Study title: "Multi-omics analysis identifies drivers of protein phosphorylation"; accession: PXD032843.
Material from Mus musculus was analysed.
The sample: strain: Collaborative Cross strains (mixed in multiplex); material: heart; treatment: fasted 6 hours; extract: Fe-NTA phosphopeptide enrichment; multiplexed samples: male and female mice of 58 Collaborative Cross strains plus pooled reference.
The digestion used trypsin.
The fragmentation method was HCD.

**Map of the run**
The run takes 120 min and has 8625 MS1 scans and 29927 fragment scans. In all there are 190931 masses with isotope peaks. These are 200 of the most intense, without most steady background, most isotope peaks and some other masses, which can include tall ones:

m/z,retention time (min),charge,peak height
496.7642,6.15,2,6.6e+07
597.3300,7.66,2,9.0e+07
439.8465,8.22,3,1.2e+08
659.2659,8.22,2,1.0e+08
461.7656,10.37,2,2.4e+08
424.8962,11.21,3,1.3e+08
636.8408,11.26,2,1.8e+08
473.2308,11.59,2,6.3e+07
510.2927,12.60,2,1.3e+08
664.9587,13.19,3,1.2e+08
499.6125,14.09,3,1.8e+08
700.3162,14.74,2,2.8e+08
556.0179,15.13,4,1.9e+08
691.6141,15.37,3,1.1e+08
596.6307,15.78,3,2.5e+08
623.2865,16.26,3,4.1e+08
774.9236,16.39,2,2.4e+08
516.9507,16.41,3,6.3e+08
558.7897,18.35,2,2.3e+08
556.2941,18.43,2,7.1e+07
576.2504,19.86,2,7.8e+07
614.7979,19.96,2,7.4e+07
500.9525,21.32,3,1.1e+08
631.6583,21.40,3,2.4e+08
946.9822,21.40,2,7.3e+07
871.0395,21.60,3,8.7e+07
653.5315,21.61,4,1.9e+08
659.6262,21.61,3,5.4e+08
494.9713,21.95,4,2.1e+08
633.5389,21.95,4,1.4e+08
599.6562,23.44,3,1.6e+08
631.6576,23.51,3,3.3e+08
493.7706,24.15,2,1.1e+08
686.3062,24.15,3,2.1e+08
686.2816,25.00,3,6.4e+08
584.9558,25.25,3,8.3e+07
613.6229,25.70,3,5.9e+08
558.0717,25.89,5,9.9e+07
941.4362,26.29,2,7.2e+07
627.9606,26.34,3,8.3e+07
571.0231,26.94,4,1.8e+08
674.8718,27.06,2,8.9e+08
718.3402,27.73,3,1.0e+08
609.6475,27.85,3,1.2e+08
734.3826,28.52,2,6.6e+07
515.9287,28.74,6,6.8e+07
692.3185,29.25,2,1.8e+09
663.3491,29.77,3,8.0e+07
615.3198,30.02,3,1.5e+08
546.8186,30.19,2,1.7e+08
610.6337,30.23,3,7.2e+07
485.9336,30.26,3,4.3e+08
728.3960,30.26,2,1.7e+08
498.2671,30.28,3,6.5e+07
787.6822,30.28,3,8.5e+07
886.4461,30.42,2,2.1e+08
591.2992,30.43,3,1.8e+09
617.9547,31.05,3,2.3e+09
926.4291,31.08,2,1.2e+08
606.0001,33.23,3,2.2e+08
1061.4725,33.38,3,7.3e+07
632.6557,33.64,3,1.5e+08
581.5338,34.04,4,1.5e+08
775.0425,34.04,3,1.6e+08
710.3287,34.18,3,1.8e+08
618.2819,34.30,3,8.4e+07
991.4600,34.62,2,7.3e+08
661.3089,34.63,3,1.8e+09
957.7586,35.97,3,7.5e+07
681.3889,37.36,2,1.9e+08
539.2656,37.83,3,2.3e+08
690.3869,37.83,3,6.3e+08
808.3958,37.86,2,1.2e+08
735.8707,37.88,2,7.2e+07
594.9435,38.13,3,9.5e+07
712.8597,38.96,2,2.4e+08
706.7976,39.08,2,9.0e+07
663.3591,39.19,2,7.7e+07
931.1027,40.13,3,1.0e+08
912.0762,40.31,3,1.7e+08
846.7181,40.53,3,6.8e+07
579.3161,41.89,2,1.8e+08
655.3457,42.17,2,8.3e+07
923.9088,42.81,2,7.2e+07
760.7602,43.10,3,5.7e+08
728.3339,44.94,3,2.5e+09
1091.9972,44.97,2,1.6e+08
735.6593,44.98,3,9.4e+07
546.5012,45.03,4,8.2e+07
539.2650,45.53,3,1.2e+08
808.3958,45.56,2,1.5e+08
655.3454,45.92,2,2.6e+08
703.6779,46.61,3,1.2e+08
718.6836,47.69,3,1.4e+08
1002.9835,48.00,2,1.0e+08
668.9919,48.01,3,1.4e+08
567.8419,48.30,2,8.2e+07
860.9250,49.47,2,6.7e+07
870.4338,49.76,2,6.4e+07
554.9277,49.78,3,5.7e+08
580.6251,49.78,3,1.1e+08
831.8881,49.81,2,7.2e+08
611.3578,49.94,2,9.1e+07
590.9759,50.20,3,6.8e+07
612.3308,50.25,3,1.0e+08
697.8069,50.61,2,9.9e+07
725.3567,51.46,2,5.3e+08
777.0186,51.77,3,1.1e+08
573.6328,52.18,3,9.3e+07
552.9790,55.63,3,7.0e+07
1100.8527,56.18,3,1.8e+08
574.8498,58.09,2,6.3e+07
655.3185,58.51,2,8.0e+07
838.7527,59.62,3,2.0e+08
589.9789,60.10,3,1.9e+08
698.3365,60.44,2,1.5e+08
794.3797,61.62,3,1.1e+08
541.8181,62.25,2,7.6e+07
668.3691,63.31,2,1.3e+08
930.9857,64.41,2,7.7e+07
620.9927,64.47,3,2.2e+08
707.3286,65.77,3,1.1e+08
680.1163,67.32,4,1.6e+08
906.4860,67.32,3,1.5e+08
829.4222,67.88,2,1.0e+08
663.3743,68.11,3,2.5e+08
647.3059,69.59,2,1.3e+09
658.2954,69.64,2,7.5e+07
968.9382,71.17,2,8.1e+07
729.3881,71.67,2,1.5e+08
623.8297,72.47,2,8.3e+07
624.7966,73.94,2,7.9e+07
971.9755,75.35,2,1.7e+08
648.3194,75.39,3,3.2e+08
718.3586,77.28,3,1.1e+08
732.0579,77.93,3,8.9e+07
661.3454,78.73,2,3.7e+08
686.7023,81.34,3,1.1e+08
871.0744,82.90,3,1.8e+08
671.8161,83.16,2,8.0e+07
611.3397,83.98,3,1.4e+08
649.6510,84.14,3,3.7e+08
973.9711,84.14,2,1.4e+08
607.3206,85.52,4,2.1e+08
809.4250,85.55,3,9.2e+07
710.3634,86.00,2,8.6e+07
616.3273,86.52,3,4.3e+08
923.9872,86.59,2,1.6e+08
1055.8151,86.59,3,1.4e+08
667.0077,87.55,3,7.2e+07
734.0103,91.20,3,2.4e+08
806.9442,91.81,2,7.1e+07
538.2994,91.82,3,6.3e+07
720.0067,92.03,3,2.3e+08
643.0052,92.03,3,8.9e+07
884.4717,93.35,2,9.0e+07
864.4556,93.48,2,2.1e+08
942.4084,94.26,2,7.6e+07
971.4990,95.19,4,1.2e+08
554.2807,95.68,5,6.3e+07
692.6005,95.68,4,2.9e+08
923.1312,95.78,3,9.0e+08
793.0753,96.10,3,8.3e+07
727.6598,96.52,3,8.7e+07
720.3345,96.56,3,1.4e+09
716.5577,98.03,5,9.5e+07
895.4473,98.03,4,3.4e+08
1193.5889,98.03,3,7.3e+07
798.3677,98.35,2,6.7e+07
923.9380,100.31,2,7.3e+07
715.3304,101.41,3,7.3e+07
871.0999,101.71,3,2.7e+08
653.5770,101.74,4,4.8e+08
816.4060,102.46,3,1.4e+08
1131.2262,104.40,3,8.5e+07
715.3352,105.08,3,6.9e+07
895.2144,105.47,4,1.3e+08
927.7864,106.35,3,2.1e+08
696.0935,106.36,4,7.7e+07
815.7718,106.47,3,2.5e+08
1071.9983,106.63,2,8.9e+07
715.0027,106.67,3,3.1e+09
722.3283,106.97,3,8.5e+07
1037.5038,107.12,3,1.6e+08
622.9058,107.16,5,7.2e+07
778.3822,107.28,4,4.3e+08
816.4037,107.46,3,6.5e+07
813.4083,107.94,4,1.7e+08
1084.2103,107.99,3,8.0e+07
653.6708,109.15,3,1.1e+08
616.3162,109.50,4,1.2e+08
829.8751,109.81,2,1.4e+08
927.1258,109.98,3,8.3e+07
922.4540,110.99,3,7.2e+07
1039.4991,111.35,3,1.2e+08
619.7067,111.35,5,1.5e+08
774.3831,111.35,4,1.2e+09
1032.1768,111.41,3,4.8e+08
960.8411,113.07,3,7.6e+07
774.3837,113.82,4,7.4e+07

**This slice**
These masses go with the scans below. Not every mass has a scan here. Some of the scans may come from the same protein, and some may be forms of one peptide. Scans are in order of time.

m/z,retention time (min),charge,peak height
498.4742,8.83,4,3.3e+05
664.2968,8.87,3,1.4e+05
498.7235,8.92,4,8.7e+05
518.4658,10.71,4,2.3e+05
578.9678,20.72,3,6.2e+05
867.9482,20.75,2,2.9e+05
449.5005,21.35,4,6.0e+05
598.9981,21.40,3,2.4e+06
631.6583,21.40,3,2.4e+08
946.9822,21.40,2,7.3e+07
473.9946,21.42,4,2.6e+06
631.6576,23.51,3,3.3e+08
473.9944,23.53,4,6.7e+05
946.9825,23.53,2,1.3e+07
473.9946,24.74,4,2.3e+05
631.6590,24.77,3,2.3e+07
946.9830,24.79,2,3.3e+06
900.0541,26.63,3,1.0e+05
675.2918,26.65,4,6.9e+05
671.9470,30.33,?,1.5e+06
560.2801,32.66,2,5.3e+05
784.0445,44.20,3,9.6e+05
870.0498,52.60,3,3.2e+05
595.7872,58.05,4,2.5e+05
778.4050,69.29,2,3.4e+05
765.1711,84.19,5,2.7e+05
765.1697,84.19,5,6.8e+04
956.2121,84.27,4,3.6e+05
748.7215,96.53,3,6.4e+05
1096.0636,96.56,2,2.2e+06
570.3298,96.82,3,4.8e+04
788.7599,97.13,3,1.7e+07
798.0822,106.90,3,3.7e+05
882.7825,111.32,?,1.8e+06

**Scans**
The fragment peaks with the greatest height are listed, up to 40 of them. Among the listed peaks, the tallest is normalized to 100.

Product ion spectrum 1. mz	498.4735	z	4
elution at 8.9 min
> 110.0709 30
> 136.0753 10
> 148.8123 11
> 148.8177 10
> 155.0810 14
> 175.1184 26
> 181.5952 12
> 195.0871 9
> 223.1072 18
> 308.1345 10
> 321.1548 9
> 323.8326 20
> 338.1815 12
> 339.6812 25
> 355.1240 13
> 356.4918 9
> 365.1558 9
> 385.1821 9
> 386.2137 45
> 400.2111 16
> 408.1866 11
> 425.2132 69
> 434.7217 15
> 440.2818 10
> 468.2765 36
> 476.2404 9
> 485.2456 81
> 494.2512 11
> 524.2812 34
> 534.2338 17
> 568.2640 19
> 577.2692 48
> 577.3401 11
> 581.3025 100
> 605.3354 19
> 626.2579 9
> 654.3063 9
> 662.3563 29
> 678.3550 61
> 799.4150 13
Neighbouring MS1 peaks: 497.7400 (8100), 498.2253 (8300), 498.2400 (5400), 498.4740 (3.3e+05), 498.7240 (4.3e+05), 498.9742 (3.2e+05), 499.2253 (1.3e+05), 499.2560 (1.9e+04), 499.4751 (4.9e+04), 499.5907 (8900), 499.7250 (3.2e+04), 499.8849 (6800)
ID: (tmtpro)-YHGHS(ph)MSDPGISYR, fairly confident, 85%; (tmtpro)-YHGHSMS(ph)DPGISYR, doubtful, 10%
From: Pyruvate dehydrogenase E1 component subunit alpha, testis-specific form, mitochondrial (Pdha2, P35487)
Fragments explained for the leading candidate: 425.21 = y3, 468.28 = b1, 110.07 = H immonium, 662.36 = b3, 175.12 = y1, 605.34 = b2, 400.21 = b4^2+, 434.72 = b5-H3PO4^2+, 799.42 = b4, 338.18 = y2, 408.19 = y3-NH3, 577.34 = a2, 136.08 = Y immonium, 440.28 = a1, 321.15 = y2-NH3

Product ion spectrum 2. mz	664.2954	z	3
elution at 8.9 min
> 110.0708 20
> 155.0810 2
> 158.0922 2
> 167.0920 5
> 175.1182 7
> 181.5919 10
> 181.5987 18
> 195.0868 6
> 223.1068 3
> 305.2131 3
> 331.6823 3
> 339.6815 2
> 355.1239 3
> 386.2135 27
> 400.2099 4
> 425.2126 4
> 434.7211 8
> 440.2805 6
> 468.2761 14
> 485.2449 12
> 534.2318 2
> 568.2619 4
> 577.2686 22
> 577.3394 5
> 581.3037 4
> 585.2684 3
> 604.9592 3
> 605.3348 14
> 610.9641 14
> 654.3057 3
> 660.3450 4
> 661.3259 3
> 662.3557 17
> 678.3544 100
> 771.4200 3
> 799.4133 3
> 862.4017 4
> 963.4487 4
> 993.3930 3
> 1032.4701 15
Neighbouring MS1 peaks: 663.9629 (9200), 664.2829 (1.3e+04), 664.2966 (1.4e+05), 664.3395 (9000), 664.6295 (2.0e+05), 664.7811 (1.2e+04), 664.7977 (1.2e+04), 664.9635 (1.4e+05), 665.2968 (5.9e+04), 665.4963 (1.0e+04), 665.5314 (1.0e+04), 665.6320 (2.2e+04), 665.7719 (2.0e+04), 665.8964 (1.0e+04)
The same neutral mass as scan 1, at another charge and at about the same time. Shared peaks include scan 1's b1, b2, b3, b4, b4^2+, y1 and y3.
ID: (tmtpro)-YHGHS(ph)MSDPGISYR, fairly confident, 90%; (tmtpro)-YHGHSMS(ph)DPGISYR, doubtful, 5%
From: Pyruvate dehydrogenase E1 component subunit alpha, testis-specific form, mitochondrial (Pdha2, P35487)
Fragments explained for the leading candidate: 110.07 = H immonium, 662.36 = b3, 605.33 = b2, 468.28 = b1, 434.72 = b5-H3PO4^2+, 175.12 = y1, 440.28 = a1, 577.34 = a2, 400.21 = b4^2+, 425.21 = y3, 331.68 = b3^2+, 305.21 = whole tag, 771.42 = a4, 799.41 = b4, 158.09 = y1-NH3

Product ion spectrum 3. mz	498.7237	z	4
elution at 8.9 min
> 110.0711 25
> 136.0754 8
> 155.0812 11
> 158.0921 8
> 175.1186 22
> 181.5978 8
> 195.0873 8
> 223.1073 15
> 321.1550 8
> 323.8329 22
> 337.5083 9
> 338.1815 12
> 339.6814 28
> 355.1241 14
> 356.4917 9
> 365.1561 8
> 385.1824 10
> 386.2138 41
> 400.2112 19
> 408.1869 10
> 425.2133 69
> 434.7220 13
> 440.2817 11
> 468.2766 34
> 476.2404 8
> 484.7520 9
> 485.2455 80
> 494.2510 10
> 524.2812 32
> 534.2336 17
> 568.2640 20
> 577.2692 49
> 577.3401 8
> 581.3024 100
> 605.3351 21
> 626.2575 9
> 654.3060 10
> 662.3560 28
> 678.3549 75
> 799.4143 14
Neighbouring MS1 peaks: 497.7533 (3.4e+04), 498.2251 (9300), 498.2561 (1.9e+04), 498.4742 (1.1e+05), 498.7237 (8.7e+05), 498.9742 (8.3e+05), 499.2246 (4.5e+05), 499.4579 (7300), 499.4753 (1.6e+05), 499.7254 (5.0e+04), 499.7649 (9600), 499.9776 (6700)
ID: (tmtpro)-YHGHS(ph)MSDPGISYR picked at isotope +1, leaning, 75%; (tmtpro)-YHGHSMS(ph)DPGISYR picked at isotope +1, doubtful, 10%
From: Pyruvate dehydrogenase E1 component subunit alpha, testis-specific form, mitochondrial (Pdha2, P35487)
Fragments explained for the leading candidate: 425.21 = y3, 468.28 = b1, 662.36 = b3, 110.07 = H immonium, 175.12 = y1, 605.34 = b2, 400.21 = b4^2+, 799.41 = b4, 434.72 = b5-H3PO4^2+, 338.18 = y2, 440.28 = a1, 408.19 = y3-NH3, 321.16 = y2-NH3, 136.08 = Y immonium, 577.34 = a2, 158.09 = y1-NH3

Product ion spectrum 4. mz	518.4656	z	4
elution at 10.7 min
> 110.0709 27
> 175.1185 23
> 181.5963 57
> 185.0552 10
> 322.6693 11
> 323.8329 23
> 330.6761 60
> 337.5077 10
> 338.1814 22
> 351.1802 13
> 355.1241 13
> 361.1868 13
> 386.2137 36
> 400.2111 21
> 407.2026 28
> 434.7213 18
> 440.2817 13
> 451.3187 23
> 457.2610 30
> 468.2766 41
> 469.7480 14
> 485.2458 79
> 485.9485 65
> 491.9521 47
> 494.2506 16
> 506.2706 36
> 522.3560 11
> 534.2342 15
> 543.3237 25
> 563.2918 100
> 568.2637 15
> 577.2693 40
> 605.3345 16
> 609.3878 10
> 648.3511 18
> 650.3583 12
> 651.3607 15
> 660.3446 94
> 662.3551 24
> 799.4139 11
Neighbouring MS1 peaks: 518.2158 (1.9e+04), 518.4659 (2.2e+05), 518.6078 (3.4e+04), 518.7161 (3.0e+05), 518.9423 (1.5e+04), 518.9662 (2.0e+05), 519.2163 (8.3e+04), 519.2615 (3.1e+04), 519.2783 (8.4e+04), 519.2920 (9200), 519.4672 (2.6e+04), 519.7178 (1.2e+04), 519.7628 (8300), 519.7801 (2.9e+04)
Against scan 1, the neutral mass is about 79.97 Da heavier. The peaks in common include scan 1's b1, b2, b3, b4, b4^2+, y1 and y2.
ID: (tmtpro)-YHGHS(ph)MSDPGIS(ph)YR, leaning, 80%; (tmtpro)-YHGHS(ph)MS(ph)DPGISYR, doubtful, 10%; (tmtpro)-YHGHSMS(ph)DPGIS(ph)YR, doubtful, 10%
From: Pyruvate dehydrogenase E1 component subunit alpha, testis-specific form, mitochondrial (Pdha2, P35487)
Fragments explained for the leading candidate: 468.28 = b1, 407.20 = y3-H3PO4, 110.07 = H immonium, 662.36 = b3, 175.12 = y1, 338.18 = y2, 400.21 = b4^2+, 434.72 = b5-H3PO4^2+, 605.33 = b2, 440.28 = a1, 799.41 = b4

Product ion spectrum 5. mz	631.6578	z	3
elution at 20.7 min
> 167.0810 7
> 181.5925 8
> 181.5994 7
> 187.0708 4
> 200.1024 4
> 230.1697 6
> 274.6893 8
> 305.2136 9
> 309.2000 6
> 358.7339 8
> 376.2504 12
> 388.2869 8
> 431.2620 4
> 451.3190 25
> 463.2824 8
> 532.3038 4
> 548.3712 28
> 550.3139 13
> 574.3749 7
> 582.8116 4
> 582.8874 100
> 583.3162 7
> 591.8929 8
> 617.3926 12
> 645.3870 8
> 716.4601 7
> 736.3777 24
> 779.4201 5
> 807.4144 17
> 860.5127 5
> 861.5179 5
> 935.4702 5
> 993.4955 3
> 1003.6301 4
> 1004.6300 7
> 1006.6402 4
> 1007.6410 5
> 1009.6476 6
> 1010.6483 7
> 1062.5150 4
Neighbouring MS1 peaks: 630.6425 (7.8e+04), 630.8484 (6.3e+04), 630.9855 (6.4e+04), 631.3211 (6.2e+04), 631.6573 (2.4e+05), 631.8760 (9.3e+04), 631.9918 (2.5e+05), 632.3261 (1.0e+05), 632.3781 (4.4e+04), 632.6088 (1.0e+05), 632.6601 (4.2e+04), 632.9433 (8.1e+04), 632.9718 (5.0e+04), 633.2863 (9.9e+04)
ID: (tmtpro)-ASSEGAQGSVS(ph)PK(tmtpro), confident, 99%
From: LIM domain-binding protein 3 (Ldb3, Q9JKS4)
Peaks accounted for: 548.37 = y2, 451.32 = y1, 736.38 = b5, 807.41 = b6, 550.31 = b3, 617.39 = y3-H3PO4, 376.25 = b1, 305.21 = whole tag, 274.69 = y2^2+, 463.28 = b2, 358.73 = y4-H3PO4^2+, 716.46 = y4-H3PO4, 309.20 = y3-H3PO4^2+, 779.42 = a6, 861.52 = y6-H3PO4 M+1, 860.51 = y6-H3PO4, 935.47 = b7, 200.10 = int(AQ), 532.30 = b3-H2O, 187.07 = int(EG)

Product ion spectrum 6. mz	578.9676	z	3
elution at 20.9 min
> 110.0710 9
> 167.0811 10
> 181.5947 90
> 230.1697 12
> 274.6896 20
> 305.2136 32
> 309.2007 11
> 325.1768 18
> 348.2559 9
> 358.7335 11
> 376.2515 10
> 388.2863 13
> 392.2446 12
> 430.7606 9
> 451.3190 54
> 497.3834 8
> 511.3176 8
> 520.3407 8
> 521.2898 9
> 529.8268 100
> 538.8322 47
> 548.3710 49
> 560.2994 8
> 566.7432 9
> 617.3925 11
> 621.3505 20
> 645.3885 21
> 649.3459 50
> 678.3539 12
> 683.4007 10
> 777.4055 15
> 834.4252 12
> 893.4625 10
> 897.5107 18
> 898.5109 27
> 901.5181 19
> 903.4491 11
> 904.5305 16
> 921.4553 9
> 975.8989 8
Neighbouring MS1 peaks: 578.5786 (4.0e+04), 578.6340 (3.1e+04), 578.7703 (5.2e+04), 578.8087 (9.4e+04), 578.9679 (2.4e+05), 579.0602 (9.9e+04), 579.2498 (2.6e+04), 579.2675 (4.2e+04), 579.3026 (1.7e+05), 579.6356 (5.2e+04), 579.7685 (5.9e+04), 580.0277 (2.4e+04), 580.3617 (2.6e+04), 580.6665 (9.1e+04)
Compared with scan 5, this peptide measures about 158.07 Da lighter. The peaks in common include that scan's y1, y2 and y2^2+. Shifted by that mass: scan 5's b3 to 392.24 (b1 here), b6 to 649.35 (b4 here), b7 to 777.41 (b5 here).
ID: (tmtpro)-SEGAQGSVS(ph)PK(tmtpro), confident, 99%
From: LIM domain-binding protein 3 (Ldb3, Q9JKS4)
Peaks accounted for: 451.32 = y1, 649.35 = b4, 548.37 = y2, 305.21 = whole tag, 621.35 = a4, 274.69 = y2^2+, 777.41 = b5, 834.43 = b6, 392.24 = b1, 358.73 = y4-H3PO4^2+, 903.45 = b7-H2O, 309.20 = y3-H3PO4^2+, 617.39 = y3-H3PO4, 893.46 = a7, 921.46 = b7, 521.29 = b2, 430.76 = y6-H3PO4^2+, 560.30 = b3-H2O

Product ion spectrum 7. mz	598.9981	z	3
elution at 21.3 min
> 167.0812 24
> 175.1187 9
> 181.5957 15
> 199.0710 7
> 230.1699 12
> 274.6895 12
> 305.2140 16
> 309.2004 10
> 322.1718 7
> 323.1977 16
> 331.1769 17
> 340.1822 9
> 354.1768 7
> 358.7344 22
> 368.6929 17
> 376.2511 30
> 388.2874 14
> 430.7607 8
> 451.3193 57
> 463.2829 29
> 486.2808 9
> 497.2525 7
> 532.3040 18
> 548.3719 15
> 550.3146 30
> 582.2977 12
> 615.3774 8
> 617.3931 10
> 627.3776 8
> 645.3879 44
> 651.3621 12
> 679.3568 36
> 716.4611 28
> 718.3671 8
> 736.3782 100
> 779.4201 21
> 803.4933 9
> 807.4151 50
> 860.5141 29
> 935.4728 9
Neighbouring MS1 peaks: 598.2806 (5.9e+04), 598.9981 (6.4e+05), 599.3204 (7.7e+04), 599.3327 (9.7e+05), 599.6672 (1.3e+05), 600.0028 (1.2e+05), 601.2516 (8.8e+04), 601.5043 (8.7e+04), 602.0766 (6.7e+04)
Against scan 5, the neutral mass is about 97.98 Da lighter. Recurring here: scan 5's b2, b3, b5, b6, b7, y1, y2 and y2^2+.
ID: (tmtpro)-ASSEGAQGSVS(-h2o)PK(tmtpro), fairly confident, 90%
From: LIM domain-binding protein 3 (Ldb3, Q9JKS4)
Peaks accounted for: 736.38 = b5, 451.32 = y1, 807.42 = b6, 679.36 = b4, 550.31 = b3, 376.25 = b1, 860.51 = y6, 463.28 = b2, 716.46 = y4, 167.08 = int(S(-h2o)P), 358.73 = y4^2+, 779.42 = a6, 532.30 = b3-H2O, 305.21 = whole tag, 548.37 = y2, 274.69 = y2^2+, 651.36 = a4, 617.39 = y3, 309.20 = y3^2+, 803.49 = y5, 935.47 = b7, 486.28 = y7-NH3^2+, 718.37 = b5-H2O, 430.76 = y6^2+

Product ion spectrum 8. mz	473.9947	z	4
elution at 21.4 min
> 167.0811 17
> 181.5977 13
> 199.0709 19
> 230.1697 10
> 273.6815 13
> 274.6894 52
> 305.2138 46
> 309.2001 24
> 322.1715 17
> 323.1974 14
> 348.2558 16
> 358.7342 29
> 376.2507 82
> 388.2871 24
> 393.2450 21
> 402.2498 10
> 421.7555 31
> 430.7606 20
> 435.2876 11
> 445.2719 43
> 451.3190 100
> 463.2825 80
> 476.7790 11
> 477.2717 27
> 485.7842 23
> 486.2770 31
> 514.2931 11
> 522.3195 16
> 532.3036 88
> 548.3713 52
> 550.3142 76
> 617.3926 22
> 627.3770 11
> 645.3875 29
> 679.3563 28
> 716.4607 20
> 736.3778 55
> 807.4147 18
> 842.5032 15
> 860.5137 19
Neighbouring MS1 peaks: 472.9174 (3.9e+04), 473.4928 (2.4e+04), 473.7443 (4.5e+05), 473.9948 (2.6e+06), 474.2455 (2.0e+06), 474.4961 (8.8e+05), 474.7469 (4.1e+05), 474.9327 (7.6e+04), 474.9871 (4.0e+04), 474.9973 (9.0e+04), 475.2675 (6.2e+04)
Same neutral mass as scan 5, at another charge. Recurring here: scan 5's b1, b2, b3, b5, b6, y1, y2 and y2^2+.
ID: (tmtpro)-ASSEGAQGSVS(ph)PK(tmtpro), confident, 99%
From: LIM domain-binding protein 3 (Ldb3, Q9JKS4)
Peaks accounted for: 451.32 = y1, 532.30 = b3-H2O, 376.25 = b1, 463.28 = b2, 550.31 = b3, 736.38 = b5, 548.37 = y2, 274.69 = y2^2+, 305.21 = whole tag, 445.27 = b2-H2O, 358.73 = y4-H3PO4^2+, 679.36 = b4, 309.20 = y3-H3PO4^2+, 617.39 = y3-H3PO4, 430.76 = y6-H3PO4^2+, 716.46 = y4-H3PO4, 860.51 = y6-H3PO4, 807.41 = b6, 348.26 = a1, 522.32 = a3, 435.29 = a2, 402.25 = y5-H3PO4^2+

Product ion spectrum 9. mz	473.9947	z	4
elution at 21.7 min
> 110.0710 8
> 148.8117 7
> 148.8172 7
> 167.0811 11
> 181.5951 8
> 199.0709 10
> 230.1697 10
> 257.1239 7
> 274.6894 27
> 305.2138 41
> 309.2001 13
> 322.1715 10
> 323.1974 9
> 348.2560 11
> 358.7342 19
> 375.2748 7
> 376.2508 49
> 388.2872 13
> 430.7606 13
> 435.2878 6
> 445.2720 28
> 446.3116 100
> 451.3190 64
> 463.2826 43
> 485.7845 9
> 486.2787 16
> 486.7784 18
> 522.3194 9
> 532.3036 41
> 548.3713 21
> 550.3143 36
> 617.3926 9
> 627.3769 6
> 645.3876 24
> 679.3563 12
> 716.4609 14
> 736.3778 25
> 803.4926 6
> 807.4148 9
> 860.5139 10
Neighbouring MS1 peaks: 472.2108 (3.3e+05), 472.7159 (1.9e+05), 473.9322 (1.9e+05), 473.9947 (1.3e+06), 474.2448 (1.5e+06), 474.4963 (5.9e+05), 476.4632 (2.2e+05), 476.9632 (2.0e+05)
The same precursor as scan 8 and at about the same time. The peaks in common include scan 8's b2, b3, b4, b5, b6, y1, y2 and y2^2+.
ID: (tmtpro)-ASSEGAQGSVS(ph)PK(tmtpro), confident, 99%
From: LIM domain-binding protein 3 (Ldb3, Q9JKS4)
Peaks accounted for: 451.32 = y1, 376.25 = b1, 463.28 = b2, 532.30 = b3-H2O, 305.21 = whole tag, 550.31 = b3, 445.27 = b2-H2O, 274.69 = y2^2+, 736.38 = b5, 548.37 = y2, 358.73 = y4-H3PO4^2+, 716.46 = y4-H3PO4, 430.76 = y6-H3PO4^2+, 309.20 = y3-H3PO4^2+, 679.36 = b4, 348.26 = a1, 860.51 = y6-H3PO4, 522.32 = a3, 617.39 = y3-H3PO4, 807.41 = b6, 257.12 = int(GAQ), 803.49 = y5-H3PO4, 435.29 = a2

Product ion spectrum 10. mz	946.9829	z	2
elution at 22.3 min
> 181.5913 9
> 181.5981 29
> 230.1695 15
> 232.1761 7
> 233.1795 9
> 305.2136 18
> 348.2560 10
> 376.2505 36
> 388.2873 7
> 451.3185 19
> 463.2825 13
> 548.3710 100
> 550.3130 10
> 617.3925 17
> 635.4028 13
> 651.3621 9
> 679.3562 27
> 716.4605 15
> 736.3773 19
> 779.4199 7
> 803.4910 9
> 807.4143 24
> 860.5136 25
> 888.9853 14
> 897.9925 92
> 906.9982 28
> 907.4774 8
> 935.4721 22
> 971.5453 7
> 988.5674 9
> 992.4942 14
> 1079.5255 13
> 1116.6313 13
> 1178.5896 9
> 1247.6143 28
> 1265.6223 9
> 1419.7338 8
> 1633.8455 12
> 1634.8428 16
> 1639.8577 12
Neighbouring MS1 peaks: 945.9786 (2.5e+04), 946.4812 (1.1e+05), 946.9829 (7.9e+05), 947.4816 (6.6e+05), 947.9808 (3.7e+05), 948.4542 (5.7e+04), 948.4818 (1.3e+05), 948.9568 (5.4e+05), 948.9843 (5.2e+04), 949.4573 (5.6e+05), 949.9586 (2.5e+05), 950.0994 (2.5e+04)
The same neutral mass as scan 5, at another charge, but 2 min later. The peaks in common include scan 5's b1, b2, b3, b5, b6, b7, y1 and y2.
ID: (tmtpro)-ASSEGAQGSVS(ph)PK(tmtpro), confident, 99%
From: LIM domain-binding protein 3 (Ldb3, Q9JKS4)
Peaks accounted for: 548.37 = y2, 897.99 = precursor-H3PO4^2+, 376.25 = b1, 1247.61 = b11-H3PO4, 679.36 = b4, 860.51 = y6-H3PO4, 807.41 = b6, 935.47 = b7, 736.38 = b5, 451.32 = y1, 305.21 = whole tag, 617.39 = y3-H3PO4, 716.46 = y4-H3PO4, 992.49 = b8, 1116.63 = y9-H3PO4, 1079.53 = b9, 463.28 = b2, 550.31 = b3, 348.26 = a1, 651.36 = a4, 803.49 = y5-H3PO4, 988.57 = y7-H3PO4, 1178.59 = b10, 1419.73 = y12-H3PO4, 907.48 = a7, 779.42 = a6

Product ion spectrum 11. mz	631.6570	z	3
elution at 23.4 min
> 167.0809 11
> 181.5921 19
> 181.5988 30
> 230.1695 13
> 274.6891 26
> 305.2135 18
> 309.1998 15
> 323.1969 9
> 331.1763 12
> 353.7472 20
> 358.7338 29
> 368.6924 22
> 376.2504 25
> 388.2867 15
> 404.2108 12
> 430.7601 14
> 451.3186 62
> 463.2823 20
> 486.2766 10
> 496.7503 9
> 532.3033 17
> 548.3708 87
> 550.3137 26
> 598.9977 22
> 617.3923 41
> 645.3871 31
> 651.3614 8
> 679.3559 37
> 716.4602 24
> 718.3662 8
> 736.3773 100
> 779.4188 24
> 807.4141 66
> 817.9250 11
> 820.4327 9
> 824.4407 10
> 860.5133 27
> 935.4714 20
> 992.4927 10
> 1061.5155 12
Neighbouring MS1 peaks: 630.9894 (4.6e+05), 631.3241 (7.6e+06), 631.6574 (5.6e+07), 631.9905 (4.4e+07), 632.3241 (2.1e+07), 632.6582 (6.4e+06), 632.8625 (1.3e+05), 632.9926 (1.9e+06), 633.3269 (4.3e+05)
Same neutral mass as scan 8, in a different charge state, but 2 min later. The peaks in common include that scan's b2, b3, b4, b5, b6, y1, y2 and y2^2+.
ID: (tmtpro)-ASSEGAQGSVS(ph)PK(tmtpro), confident, 99%
From: LIM domain-binding protein 3 (Ldb3, Q9JKS4)
Peaks accounted for: 736.38 = b5, 548.37 = y2, 807.41 = b6, 451.32 = y1, 617.39 = y3-H3PO4, 679.36 = b4, 358.73 = y4-H3PO4^2+, 860.51 = y6-H3PO4, 274.69 = y2^2+, 550.31 = b3, 376.25 = b1, 716.46 = y4-H3PO4, 779.42 = a6, 599.00 = precursor-H3PO4^3+, 463.28 = b2, 935.47 = b7, 305.21 = whole tag, 532.30 = b3-H2O, 309.20 = y3-H3PO4^2+, 430.76 = y6-H3PO4^2+, 1061.52 = b9-H2O, 992.49 = b8, 718.37 = b5-H2O, 651.36 = a4

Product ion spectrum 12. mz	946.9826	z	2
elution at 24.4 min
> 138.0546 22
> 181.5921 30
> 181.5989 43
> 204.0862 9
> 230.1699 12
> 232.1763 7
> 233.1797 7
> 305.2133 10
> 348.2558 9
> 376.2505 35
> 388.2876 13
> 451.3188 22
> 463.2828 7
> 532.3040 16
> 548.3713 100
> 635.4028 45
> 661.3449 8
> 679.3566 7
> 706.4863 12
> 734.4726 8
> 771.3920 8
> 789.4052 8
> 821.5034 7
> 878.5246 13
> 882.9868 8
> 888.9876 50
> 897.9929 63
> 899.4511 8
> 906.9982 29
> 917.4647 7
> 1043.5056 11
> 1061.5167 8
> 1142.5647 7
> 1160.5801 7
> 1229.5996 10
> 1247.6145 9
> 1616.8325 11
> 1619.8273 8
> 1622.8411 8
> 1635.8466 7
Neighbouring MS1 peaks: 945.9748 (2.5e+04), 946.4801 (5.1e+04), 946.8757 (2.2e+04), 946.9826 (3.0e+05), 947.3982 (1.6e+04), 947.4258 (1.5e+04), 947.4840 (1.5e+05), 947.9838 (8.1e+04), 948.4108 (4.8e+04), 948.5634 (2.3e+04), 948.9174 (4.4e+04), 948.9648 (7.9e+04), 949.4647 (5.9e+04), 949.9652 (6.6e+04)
Same precursor as scan 10, but 2 min later. A modification may sit on another residue here, which would move the fragments between the two sites. Recurring here: scan 10's b1, b2, y1 and y2.
ID: (tmtpro)-ASS(ph)EGAQGSVSPK(tmtpro), confident, 99%
From: LIM domain-binding protein 3 (Ldb3, Q9JKS4)
Peaks accounted for: 548.37 = y2, 897.99 = precursor-H3PO4^2+, 635.40 = y3, 376.25 = b1, 451.32 = y1, 532.30 = b3-H3PO4, 878.52 = y6, 305.21 = whole tag, 1247.61 = b11-H3PO4, 348.26 = a1, 789.41 = b6-H3PO4, 1061.52 = b9-H3PO4, 661.34 = b4-H3PO4, 734.47 = y4, 821.50 = y5, 917.46 = b7-H3PO4, 463.28 = b2, 1160.58 = b10-H3PO4

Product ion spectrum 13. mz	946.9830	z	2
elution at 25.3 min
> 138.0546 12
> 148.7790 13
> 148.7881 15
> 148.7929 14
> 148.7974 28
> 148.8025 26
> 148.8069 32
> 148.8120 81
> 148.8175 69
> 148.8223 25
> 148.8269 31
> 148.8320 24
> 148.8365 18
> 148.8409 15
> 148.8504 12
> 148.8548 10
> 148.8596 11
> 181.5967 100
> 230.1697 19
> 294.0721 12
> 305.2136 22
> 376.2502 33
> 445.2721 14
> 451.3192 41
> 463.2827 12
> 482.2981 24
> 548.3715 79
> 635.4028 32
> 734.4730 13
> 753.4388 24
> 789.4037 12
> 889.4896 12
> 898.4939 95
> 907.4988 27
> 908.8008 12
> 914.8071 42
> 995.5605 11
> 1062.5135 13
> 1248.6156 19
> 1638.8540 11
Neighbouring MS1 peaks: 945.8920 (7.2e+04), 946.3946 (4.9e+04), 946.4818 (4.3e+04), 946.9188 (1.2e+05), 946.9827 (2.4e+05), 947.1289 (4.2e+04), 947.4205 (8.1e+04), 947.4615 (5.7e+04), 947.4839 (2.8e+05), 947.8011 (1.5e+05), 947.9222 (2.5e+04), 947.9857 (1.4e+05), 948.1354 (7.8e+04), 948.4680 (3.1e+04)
Same neutral mass as scan 5, at another charge, but 5 min later. A modification may sit on another residue here, which would move the fragments between the two sites. Recurring here: that scan's b1, b2, y1 and y2.
ID: (tmtpro)-ASS(ph)EGAQGSVSPK(tmtpro), fairly confident, 90%; (tmtpro)-AS(ph)SEGAQGSVSPK(tmtpro), doubtful, 5%
From: LIM domain-binding protein 3 (Ldb3, Q9JKS4)
Fragments explained for the leading candidate: 548.37 = y2, 451.32 = y1, 376.25 = b1, 635.40 = y3, 305.21 = whole tag, 445.27 = b2-H2O, 734.47 = y4, 789.40 = b6-H3PO4, 463.28 = b2

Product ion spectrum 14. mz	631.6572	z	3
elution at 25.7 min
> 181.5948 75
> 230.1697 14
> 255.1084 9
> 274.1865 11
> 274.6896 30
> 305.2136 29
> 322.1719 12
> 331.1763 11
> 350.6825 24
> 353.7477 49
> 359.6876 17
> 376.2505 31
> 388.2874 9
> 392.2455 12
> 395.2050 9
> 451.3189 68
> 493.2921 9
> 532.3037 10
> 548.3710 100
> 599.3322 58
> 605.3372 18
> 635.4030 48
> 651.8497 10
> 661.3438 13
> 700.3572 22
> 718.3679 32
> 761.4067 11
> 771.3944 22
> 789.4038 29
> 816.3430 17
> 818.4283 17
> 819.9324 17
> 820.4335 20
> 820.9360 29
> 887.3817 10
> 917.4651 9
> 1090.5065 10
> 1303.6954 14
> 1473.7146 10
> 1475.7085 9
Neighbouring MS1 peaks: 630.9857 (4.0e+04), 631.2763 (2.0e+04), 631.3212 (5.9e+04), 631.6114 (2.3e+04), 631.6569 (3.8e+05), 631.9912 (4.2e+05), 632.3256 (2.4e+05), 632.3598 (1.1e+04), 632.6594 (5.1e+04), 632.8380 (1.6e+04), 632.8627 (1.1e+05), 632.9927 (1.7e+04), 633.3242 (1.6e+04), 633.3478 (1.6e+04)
Same neutral mass as scan 8, in a different charge state, but 4 min later. A modification may sit on another residue here, which would move the fragments between the two sites. Recurring here: scan 8's b1, y1, y2 and y2^2+.
ID: (tmtpro)-ASS(ph)EGAQGSVSPK(tmtpro), tentative, 60%; (tmtpro)-AS(ph)SEGAQGSVSPK(tmtpro), tentative, 40%
From: LIM domain-binding protein 3 (Ldb3, Q9JKS4)
Fragments explained for the leading candidate: 548.37 = y2, 451.32 = y1, 635.40 = y3, 718.37 = b5-H3PO4, 376.25 = b1, 274.69 = y2^2+, 305.21 = whole tag, 789.40 = b6-H3PO4, 816.34 = b5, 661.34 = b4-H3PO4, 887.38 = b6, 532.30 = b3-H3PO4, 917.47 = b7-H3PO4

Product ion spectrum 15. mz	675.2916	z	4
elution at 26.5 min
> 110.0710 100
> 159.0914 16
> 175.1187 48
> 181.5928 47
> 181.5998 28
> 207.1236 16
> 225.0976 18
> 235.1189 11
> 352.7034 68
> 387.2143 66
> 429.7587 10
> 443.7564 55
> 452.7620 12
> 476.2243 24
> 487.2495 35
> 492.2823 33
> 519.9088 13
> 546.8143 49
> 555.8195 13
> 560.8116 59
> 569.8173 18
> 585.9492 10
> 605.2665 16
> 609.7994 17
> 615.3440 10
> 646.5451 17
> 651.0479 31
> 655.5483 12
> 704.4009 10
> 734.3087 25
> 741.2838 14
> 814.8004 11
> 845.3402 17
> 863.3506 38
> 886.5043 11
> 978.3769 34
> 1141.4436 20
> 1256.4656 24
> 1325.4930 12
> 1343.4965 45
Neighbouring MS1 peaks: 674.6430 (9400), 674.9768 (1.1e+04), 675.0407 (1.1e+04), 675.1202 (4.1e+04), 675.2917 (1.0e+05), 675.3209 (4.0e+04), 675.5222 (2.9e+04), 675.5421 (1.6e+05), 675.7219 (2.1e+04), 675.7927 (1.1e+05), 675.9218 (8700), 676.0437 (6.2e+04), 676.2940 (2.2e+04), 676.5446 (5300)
ID: (tmtpro)-RQDS(ph)IPHHSDYDEEEWDR, confident, 99%
From: Type II inositol 3,4-bisphosphate 4-phosphatase (Inpp4b, Q6P1Y8)
Peaks accounted for: 110.07 = H immonium, 352.70 = b3^2+, 387.21 = b4-H3PO4^2+, 560.81 = b7-H3PO4^2+, 443.76 = b5-H3PO4^2+, 175.12 = y1, 1343.50 = y10, 863.35 = y6, 978.38 = y7, 492.28 = b6-H3PO4^2+, 734.31 = y5, 1256.47 = y9, 476.22 = y3, 1141.44 = y8, 225.10 = int(HS), 609.80 = b7^2+, 845.34 = y6-H2O, 605.27 = y4, 207.12 = int(PH-CO), 159.09 = W immonium, 519.91 = b10^3+, 1325.49 = y10-H2O, 235.12 = int(PH), 886.50 = b5-H3PO4, 704.40 = b3

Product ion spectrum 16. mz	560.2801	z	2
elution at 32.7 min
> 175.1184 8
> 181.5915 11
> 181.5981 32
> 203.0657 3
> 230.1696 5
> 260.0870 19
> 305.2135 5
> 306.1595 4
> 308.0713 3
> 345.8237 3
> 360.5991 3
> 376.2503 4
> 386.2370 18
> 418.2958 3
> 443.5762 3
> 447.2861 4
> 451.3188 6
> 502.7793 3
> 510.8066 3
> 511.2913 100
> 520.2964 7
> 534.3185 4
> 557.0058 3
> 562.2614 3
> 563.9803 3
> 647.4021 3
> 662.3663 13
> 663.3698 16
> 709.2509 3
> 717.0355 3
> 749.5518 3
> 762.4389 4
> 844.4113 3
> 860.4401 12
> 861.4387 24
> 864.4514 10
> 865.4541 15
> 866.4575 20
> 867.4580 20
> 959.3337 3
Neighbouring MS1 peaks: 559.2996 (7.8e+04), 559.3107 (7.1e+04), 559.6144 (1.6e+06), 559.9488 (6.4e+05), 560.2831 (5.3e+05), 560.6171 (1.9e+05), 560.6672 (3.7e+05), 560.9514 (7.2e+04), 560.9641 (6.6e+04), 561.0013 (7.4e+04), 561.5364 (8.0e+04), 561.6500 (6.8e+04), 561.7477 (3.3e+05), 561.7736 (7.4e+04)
ID: (tmtpro)-AASLS(ph)MR, confident, 99%
From: BCL2/adenovirus E1B 19 kDa protein-interacting protein 3-like (Bnip3l, Q9Z2F7)
Peaks accounted for: 511.29 = precursor-H3PO4^2+, 175.12 = y1, 305.21 = whole tag, 534.32 = b3, 376.25 = b1, 306.16 = y2, 447.29 = b2, 647.40 = b4

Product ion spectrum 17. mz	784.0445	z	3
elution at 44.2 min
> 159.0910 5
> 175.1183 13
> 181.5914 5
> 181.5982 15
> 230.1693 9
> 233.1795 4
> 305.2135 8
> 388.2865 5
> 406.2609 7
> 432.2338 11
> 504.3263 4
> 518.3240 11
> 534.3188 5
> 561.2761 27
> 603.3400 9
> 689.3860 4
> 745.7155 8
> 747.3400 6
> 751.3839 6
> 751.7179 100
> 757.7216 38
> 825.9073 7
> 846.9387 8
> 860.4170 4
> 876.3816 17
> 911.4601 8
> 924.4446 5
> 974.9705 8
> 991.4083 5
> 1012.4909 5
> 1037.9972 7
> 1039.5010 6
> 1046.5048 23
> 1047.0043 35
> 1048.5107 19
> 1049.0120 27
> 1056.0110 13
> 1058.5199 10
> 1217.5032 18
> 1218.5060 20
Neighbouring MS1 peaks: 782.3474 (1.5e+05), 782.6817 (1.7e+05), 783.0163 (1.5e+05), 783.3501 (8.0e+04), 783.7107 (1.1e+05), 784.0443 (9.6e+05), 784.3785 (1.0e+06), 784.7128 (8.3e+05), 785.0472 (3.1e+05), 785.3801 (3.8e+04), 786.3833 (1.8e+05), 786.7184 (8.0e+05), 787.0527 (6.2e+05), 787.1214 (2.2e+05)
ID: (tmtpro)-TQS(ph)K(tmtpro)PEDEADEWAR, confident, 99%
From: LIM domain-binding protein 3 (Ldb3, Q9JKS4)
Peaks accounted for: 561.28 = y4, 1218.51 = y10 M+1, 1217.50 = y10, 876.38 = y7, 175.12 = y1, 518.32 = b4-H3PO4^2+, 432.23 = y3, 603.34 = b3-H3PO4, 305.21 = whole tag, 406.26 = b1, 747.34 = y6, 751.38 = precursor-H3PO4^3+, 991.41 = y8, 159.09 = W immonium, 534.32 = b2

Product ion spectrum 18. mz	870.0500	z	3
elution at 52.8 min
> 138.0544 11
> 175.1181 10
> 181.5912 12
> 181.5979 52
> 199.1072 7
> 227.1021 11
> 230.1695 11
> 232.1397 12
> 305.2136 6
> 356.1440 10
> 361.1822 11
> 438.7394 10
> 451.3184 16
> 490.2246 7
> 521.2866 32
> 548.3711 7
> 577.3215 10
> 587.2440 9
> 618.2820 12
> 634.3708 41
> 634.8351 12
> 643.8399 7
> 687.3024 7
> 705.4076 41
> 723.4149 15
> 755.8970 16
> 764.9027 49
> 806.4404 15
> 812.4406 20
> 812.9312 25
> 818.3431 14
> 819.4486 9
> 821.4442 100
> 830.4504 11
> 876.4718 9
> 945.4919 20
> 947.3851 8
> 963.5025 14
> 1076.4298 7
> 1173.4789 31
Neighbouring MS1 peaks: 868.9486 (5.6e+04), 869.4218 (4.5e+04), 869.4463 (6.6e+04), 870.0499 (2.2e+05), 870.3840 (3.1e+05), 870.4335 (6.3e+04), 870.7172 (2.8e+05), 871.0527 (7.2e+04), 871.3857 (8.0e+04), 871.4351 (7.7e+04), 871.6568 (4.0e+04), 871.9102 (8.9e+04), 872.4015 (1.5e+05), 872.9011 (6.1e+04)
ID: (tmtpro)-TDLANGSLSSSPEEMS(ph)GAEEGR, confident, 99%
From: DDB1- and CUL4-associated factor 8 (Dcaf8, Q8N7N5)
Peaks accounted for: 634.37 = b3, 705.41 = b4, 521.29 = b2, 1173.48 = y11-H3PO4, 945.49 = b7-H2O, 963.50 = b7, 818.34 = y8-H3PO4, 232.14 = y2, 618.28 = y6, 361.18 = y3, 227.10 = int(PE), 175.12 = y1, 356.14 = int(PEE), 876.47 = b6, 819.45 = b5, 587.24 = y11-H3PO4^2+, 947.39 = y9-H3PO4, 1076.43 = y10-H3PO4, 199.11 = int(PE-CO), 687.30 = y7-H3PO4, 490.22 = y4, 305.21 = whole tag

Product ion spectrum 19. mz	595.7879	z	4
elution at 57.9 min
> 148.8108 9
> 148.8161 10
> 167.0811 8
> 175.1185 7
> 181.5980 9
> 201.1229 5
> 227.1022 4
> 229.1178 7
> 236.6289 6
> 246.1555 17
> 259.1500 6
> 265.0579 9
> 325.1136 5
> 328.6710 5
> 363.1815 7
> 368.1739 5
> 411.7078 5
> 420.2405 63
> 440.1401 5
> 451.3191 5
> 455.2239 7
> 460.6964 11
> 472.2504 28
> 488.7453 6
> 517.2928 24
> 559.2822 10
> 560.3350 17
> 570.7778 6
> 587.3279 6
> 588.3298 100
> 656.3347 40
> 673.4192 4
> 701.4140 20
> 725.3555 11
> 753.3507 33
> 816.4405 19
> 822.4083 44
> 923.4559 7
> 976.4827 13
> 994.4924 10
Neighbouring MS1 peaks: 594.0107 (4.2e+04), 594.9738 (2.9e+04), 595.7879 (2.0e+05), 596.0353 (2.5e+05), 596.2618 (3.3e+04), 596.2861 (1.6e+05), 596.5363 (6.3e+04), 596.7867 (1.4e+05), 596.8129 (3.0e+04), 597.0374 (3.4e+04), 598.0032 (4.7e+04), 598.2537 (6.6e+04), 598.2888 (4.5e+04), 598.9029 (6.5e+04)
ID: (tmtpro)-DPALDTNGSLATPS(ph)PSPEAR, confident, 99%
From: LIM domain-binding protein 3 (Ldb3, Q9JKS4)
Peaks accounted for: 588.33 = b3, 420.24 = b1, 822.41 = y8-H3PO4, 656.33 = y6, 472.25 = y4, 517.29 = b2, 701.41 = b4, 816.44 = b5, 246.16 = y2, 560.34 = a3, 460.70 = y8^2+, 725.36 = y7-H3PO4, 994.49 = y10-H3PO4, 559.28 = y5, 265.06 = int(PS(ph)), 923.46 = y9-H3PO4, 363.18 = y7-H3PO4^2+, 229.12 = int(LD), 175.12 = y1, 455.22 = y4-NH3, 236.63 = y4^2+, 411.71 = y8-H3PO4^2+, 201.12 = int(SL), 328.67 = y6^2+, 227.10 = int(PE), 673.42 = a4

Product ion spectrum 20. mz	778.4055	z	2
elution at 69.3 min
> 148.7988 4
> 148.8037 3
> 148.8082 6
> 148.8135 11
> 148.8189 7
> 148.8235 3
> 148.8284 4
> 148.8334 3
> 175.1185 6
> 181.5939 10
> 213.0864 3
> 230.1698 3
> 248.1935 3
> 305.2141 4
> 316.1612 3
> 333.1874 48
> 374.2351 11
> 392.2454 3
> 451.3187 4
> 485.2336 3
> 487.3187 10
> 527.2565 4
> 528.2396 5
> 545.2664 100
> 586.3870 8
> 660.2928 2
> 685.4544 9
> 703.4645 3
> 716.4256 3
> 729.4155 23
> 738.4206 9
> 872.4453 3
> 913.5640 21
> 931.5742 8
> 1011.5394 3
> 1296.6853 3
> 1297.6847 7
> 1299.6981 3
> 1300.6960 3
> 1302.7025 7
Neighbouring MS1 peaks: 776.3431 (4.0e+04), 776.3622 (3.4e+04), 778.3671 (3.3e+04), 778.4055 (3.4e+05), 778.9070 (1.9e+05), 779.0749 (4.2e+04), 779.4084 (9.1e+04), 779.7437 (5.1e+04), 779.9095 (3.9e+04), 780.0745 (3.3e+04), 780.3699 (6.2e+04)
ID: (tmtpro)-S(ph)IVVIDPDTGR, confident, 99%
From: Periplakin (Ppl, Q9R269)
Peaks accounted for: 545.27 = y5, 333.19 = y3, 729.42 = precursor-H3PO4^2+, 913.56 = b6-H3PO4, 487.32 = b2-H3PO4, 685.45 = b4-H3PO4, 586.39 = b3-H3PO4, 175.12 = y1, 528.24 = y5-NH3, 305.21 = whole tag, 527.26 = y5-H2O, 1011.54 = b6, 213.09 = int(DP), 316.16 = y3-NH3, 872.45 = y8, 660.29 = y6

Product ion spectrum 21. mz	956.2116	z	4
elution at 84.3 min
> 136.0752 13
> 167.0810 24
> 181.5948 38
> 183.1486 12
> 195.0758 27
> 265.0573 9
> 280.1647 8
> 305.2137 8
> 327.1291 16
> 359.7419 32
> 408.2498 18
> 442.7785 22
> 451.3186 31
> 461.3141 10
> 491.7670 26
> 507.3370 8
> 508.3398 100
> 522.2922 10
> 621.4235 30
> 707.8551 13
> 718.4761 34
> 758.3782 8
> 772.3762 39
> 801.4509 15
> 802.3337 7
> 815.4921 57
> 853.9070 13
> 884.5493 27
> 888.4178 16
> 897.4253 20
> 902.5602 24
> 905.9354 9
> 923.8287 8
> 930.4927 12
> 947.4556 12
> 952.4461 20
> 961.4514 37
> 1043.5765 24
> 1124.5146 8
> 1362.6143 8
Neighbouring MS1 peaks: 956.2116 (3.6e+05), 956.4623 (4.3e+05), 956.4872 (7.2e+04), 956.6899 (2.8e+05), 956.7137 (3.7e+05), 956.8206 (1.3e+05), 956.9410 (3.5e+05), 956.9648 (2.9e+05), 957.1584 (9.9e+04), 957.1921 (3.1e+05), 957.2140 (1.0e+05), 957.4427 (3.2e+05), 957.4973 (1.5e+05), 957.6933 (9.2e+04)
ID: (tmtpro)-RPQDELPC(cam)NEYSQPGGDGSYVSVPS(ph)PLGK(tmtpro), fairly confident, 85%; (tmtpro)-RPQDELPC(cam)NEYSQPGGDGSYVS(ph)VPSPLGK(tmtpro), doubtful, 5%
From: Serine/threonine-protein kinase TNNI3K (Tnni3k, Q5GIG6)
Fragments explained for the leading candidate: 508.34 = y2, 772.38 = b10^2+, 961.45 = b13^2+, 718.48 = y4, 359.74 = y4^2+, 451.32 = y1, 621.42 = y3, 884.55 = y6-H3PO4, 491.77 = y6^2+, 1043.58 = b6, 442.78 = y6-H3PO4^2+, 952.45 = b13-H2O^2+, 897.43 = b12^2+, 327.13 = int(PGGD), 888.42 = b12-H2O^2+, 801.45 = b4, 707.86 = b9^2+, 136.08 = Y immonium, 853.91 = b11^2+, 930.49 = b5, 461.31 = b1, 522.29 = b6^2+, 265.06 = int(PS(ph)), 1362.61 = b22-NH3^2+, 305.21 = whole tag, 1124.51 = b17^2+

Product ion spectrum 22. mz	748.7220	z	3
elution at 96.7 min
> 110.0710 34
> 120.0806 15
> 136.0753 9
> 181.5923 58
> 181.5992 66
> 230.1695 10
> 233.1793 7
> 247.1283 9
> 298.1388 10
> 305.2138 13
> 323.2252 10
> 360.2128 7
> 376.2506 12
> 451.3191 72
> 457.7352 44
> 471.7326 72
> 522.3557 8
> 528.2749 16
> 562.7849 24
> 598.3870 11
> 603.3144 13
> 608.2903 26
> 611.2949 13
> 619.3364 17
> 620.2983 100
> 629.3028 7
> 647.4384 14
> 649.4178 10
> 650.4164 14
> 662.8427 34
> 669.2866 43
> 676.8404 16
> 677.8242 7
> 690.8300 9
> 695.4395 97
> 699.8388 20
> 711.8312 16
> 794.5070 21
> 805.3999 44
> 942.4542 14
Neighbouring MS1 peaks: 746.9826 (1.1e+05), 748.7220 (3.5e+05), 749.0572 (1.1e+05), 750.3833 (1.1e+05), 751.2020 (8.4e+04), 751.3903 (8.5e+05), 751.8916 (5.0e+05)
ID: (tmtpro)-AQDEGHLS(ph)DIVPFK(tmtpro), confident, 99%
From: Trifunctional enzyme subunit beta, mitochondrial (Hadhb, Q99JY0)
Peaks accounted for: 620.30 = b9-H3PO4^2+, 695.44 = y3, 471.73 = b6^2+, 451.32 = y1, 805.40 = b5, 669.29 = b9^2+, 110.07 = H immonium, 562.78 = b8-H3PO4^2+, 794.51 = y4, 619.34 = b3, 676.84 = b10-H3PO4^2+, 528.27 = b7^2+, 120.08 = F immonium, 942.45 = b6, 305.21 = whole tag, 376.25 = b1, 598.39 = y2

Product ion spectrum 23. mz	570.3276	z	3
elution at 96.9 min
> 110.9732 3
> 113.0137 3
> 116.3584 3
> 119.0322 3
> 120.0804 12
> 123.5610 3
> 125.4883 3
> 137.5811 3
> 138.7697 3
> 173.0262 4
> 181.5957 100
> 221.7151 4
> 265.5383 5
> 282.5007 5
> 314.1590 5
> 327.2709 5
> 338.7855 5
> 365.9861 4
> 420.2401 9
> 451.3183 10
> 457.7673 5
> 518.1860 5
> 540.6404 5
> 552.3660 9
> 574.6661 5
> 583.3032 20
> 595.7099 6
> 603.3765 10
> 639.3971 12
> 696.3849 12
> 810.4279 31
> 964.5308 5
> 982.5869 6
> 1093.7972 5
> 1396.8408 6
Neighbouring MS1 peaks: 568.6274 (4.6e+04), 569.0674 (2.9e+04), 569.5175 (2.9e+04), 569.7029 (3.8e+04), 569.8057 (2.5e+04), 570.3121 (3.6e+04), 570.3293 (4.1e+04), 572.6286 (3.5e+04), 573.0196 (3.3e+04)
ID: (tmtpro)-DYINLFSTK(tmtpro), fairly confident, 95%
From: LIM domain-binding protein 3 (Ldb3, Q9JKS4)
Peaks accounted for: 810.43 = b4, 583.30 = b2, 639.40 = y3, 696.38 = b3, 120.08 = F immonium, 451.32 = y1, 420.24 = b1, 552.37 = y2

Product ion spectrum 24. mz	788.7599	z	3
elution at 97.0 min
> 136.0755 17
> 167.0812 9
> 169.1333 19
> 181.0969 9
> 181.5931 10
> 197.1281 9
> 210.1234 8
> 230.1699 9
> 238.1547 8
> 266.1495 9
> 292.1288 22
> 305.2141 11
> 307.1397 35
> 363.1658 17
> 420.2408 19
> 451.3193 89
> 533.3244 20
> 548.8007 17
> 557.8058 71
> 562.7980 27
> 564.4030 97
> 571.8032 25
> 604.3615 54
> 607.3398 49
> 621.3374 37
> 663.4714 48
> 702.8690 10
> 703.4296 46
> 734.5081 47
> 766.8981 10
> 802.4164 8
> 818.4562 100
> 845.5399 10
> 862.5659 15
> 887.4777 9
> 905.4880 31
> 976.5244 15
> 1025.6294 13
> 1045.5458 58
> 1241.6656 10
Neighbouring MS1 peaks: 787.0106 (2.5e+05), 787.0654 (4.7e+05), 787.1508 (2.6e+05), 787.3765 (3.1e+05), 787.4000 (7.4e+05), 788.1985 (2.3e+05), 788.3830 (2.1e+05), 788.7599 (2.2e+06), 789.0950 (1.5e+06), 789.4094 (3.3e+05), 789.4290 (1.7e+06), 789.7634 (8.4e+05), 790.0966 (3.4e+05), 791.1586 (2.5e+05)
ID: (tmtpro)-DLAVDSAS(ph)PVYQAVIK(tmtpro), confident, 99%
From: LIM domain-binding protein 3 (Ldb3, Q9JKS4)
Peaks accounted for: 818.46 = b5, 564.40 = y2, 451.32 = y1, 1045.55 = b8-H3PO4, 604.36 = b3, 663.47 = y3, 734.51 = y4, 703.43 = b4, 905.49 = b6, 292.13 = int(YQ), 533.32 = b2, 420.24 = b1, 169.13 = int(PV-CO), 136.08 = Y immonium, 363.17 = int(YQA), 862.57 = y5, 976.52 = b7, 1025.63 = y6, 305.21 = whole tag, 1241.67 = b10-H3PO4, 845.54 = y5-NH3, 887.48 = b6-H2O, 197.13 = int(PV)

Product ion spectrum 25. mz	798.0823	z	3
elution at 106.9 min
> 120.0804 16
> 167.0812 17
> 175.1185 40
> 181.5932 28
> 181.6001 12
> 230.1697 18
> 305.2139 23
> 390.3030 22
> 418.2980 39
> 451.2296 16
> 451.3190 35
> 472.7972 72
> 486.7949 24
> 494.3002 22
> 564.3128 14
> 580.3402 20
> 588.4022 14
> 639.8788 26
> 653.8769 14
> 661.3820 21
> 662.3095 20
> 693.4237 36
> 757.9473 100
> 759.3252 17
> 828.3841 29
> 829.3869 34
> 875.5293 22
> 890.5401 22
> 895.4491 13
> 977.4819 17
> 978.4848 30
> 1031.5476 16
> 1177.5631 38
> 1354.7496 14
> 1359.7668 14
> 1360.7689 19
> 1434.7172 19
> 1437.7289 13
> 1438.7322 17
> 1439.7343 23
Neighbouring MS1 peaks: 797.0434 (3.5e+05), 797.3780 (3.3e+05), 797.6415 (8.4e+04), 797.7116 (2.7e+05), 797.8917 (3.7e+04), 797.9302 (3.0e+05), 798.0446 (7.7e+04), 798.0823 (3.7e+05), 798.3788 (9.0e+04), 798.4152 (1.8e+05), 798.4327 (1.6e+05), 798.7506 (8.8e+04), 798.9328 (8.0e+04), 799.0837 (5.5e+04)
ID: (tmtpro)-QFLIS(ph)PPAS(ph)PPVGWK(tmtpro), fairly confident, 90%
From: Calcipressin-1 (Rcan1, Q9JHG6) (or a close relative)
Peaks accounted for: 693.42 = b3, 451.32 = y1, 305.21 = whole tag, 494.30 = y6^2+, 875.53 = b5-H3PO4, 890.54 = y5, 661.38 = y10-H3PO4^2+, 580.34 = b2, 120.08 = F immonium

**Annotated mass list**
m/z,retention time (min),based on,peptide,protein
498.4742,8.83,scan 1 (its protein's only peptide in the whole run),(tmtpro)-YHGHS(ph)MSDPGISYR (site uncertain),Pdha2 (rests on one peptide)
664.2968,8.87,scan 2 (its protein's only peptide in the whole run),(tmtpro)-YHGHS(ph)MSDPGISYR (site uncertain),Pdha2 (rests on one peptide)
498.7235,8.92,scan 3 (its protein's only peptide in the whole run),(tmtpro)-YHGHS(ph)MSDPGISYR picked at isotope +1 (site uncertain),Pdha2 (rests on one peptide)
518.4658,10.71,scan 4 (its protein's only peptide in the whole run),(tmtpro)-YHGHS(ph)MSDPGIS(ph)YR (site uncertain),Pdha2 (rests on one peptide)
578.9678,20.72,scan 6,(tmtpro)-SEGAQGSVS(ph)PK(tmtpro),Ldb3
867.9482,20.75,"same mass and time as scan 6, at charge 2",(tmtpro)-SEGAQGSVS(ph)PK(tmtpro),Ldb3
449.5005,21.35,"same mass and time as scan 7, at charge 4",(tmtpro)-ASSEGAQGSVS(-h2o)PK(tmtpro),Ldb3
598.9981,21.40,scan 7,(tmtpro)-ASSEGAQGSVS(-h2o)PK(tmtpro),Ldb3
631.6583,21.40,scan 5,(tmtpro)-ASSEGAQGSVS(ph)PK(tmtpro),Ldb3
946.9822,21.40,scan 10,(tmtpro)-ASSEGAQGSVS(ph)PK(tmtpro),Ldb3
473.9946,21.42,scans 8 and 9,(tmtpro)-ASSEGAQGSVS(ph)PK(tmtpro),Ldb3
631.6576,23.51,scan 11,(tmtpro)-ASSEGAQGSVS(ph)PK(tmtpro),Ldb3
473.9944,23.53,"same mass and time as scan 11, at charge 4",(tmtpro)-ASSEGAQGSVS(ph)PK(tmtpro),Ldb3
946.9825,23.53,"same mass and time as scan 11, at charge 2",(tmtpro)-ASSEGAQGSVS(ph)PK(tmtpro),Ldb3
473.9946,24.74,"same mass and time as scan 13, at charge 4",(tmtpro)-ASS(ph)EGAQGSVSPK(tmtpro) (site uncertain),Ldb3
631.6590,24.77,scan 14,(tmtpro)-ASS(ph)EGAQGSVSPK(tmtpro) (site uncertain),Ldb3
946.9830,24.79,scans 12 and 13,(tmtpro)-ASS(ph)EGAQGSVSPK(tmtpro),Ldb3
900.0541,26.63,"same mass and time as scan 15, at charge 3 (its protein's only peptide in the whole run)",(tmtpro)-RQDS(ph)IPHHSDYDEEEWDR,Inpp4b (rests on one peptide)
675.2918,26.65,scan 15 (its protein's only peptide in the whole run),(tmtpro)-RQDS(ph)IPHHSDYDEEEWDR,Inpp4b (rests on one peptide)
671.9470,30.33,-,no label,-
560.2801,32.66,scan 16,(tmtpro)-AASLS(ph)MR,Bnip3l
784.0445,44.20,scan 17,(tmtpro)-TQS(ph)K(tmtpro)PEDEADEWAR,Ldb3
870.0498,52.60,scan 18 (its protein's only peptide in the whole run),(tmtpro)-TDLANGSLSSSPEEMS(ph)GAEEGR,Dcaf8 (rests on one peptide)
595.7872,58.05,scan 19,(tmtpro)-DPALDTNGSLATPS(ph)PSPEAR,Ldb3
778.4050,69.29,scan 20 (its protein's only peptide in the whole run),(tmtpro)-S(ph)IVVIDPDTGR,Ppl (rests on one peptide)
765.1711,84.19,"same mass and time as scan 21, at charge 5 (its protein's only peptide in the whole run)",(tmtpro)-RPQDELPC(cam)NEYSQPGGDGSYVSVPS(ph)PLGK(tmtpro) (site uncertain),Tnni3k (rests on one peptide)
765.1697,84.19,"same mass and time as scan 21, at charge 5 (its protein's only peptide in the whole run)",(tmtpro)-RPQDELPC(cam)NEYSQPGGDGSYVSVPS(ph)PLGK(tmtpro) (site uncertain),Tnni3k (rests on one peptide)
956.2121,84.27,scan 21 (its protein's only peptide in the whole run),(tmtpro)-RPQDELPC(cam)NEYSQPGGDGSYVSVPS(ph)PLGK(tmtpro) (site uncertain),Tnni3k (rests on one peptide)
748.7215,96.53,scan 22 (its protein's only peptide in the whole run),(tmtpro)-AQDEGHLS(ph)DIVPFK(tmtpro),Hadhb (rests on one peptide)
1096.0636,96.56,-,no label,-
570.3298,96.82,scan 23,(tmtpro)-DYINLFSTK(tmtpro),Ldb3
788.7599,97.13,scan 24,(tmtpro)-DLAVDSAS(ph)PVYQAVIK(tmtpro),Ldb3
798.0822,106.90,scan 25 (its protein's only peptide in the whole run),(tmtpro)-QFLIS(ph)PPAS(ph)PPVGWK(tmtpro),Rcan1 (or a close relative) (rests on one peptide)
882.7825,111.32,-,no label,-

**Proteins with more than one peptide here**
- Scans 5, 6, 7, 8, 9, 10, 11, 12, 13, 14, 17, 19, 23 and 24: 6 peptides of LIM domain-binding protein 3 (Ldb3, Q9JKS4). These scans cover residues 108-127, 169-181, 233-262 and 656-664 of its 723 residues.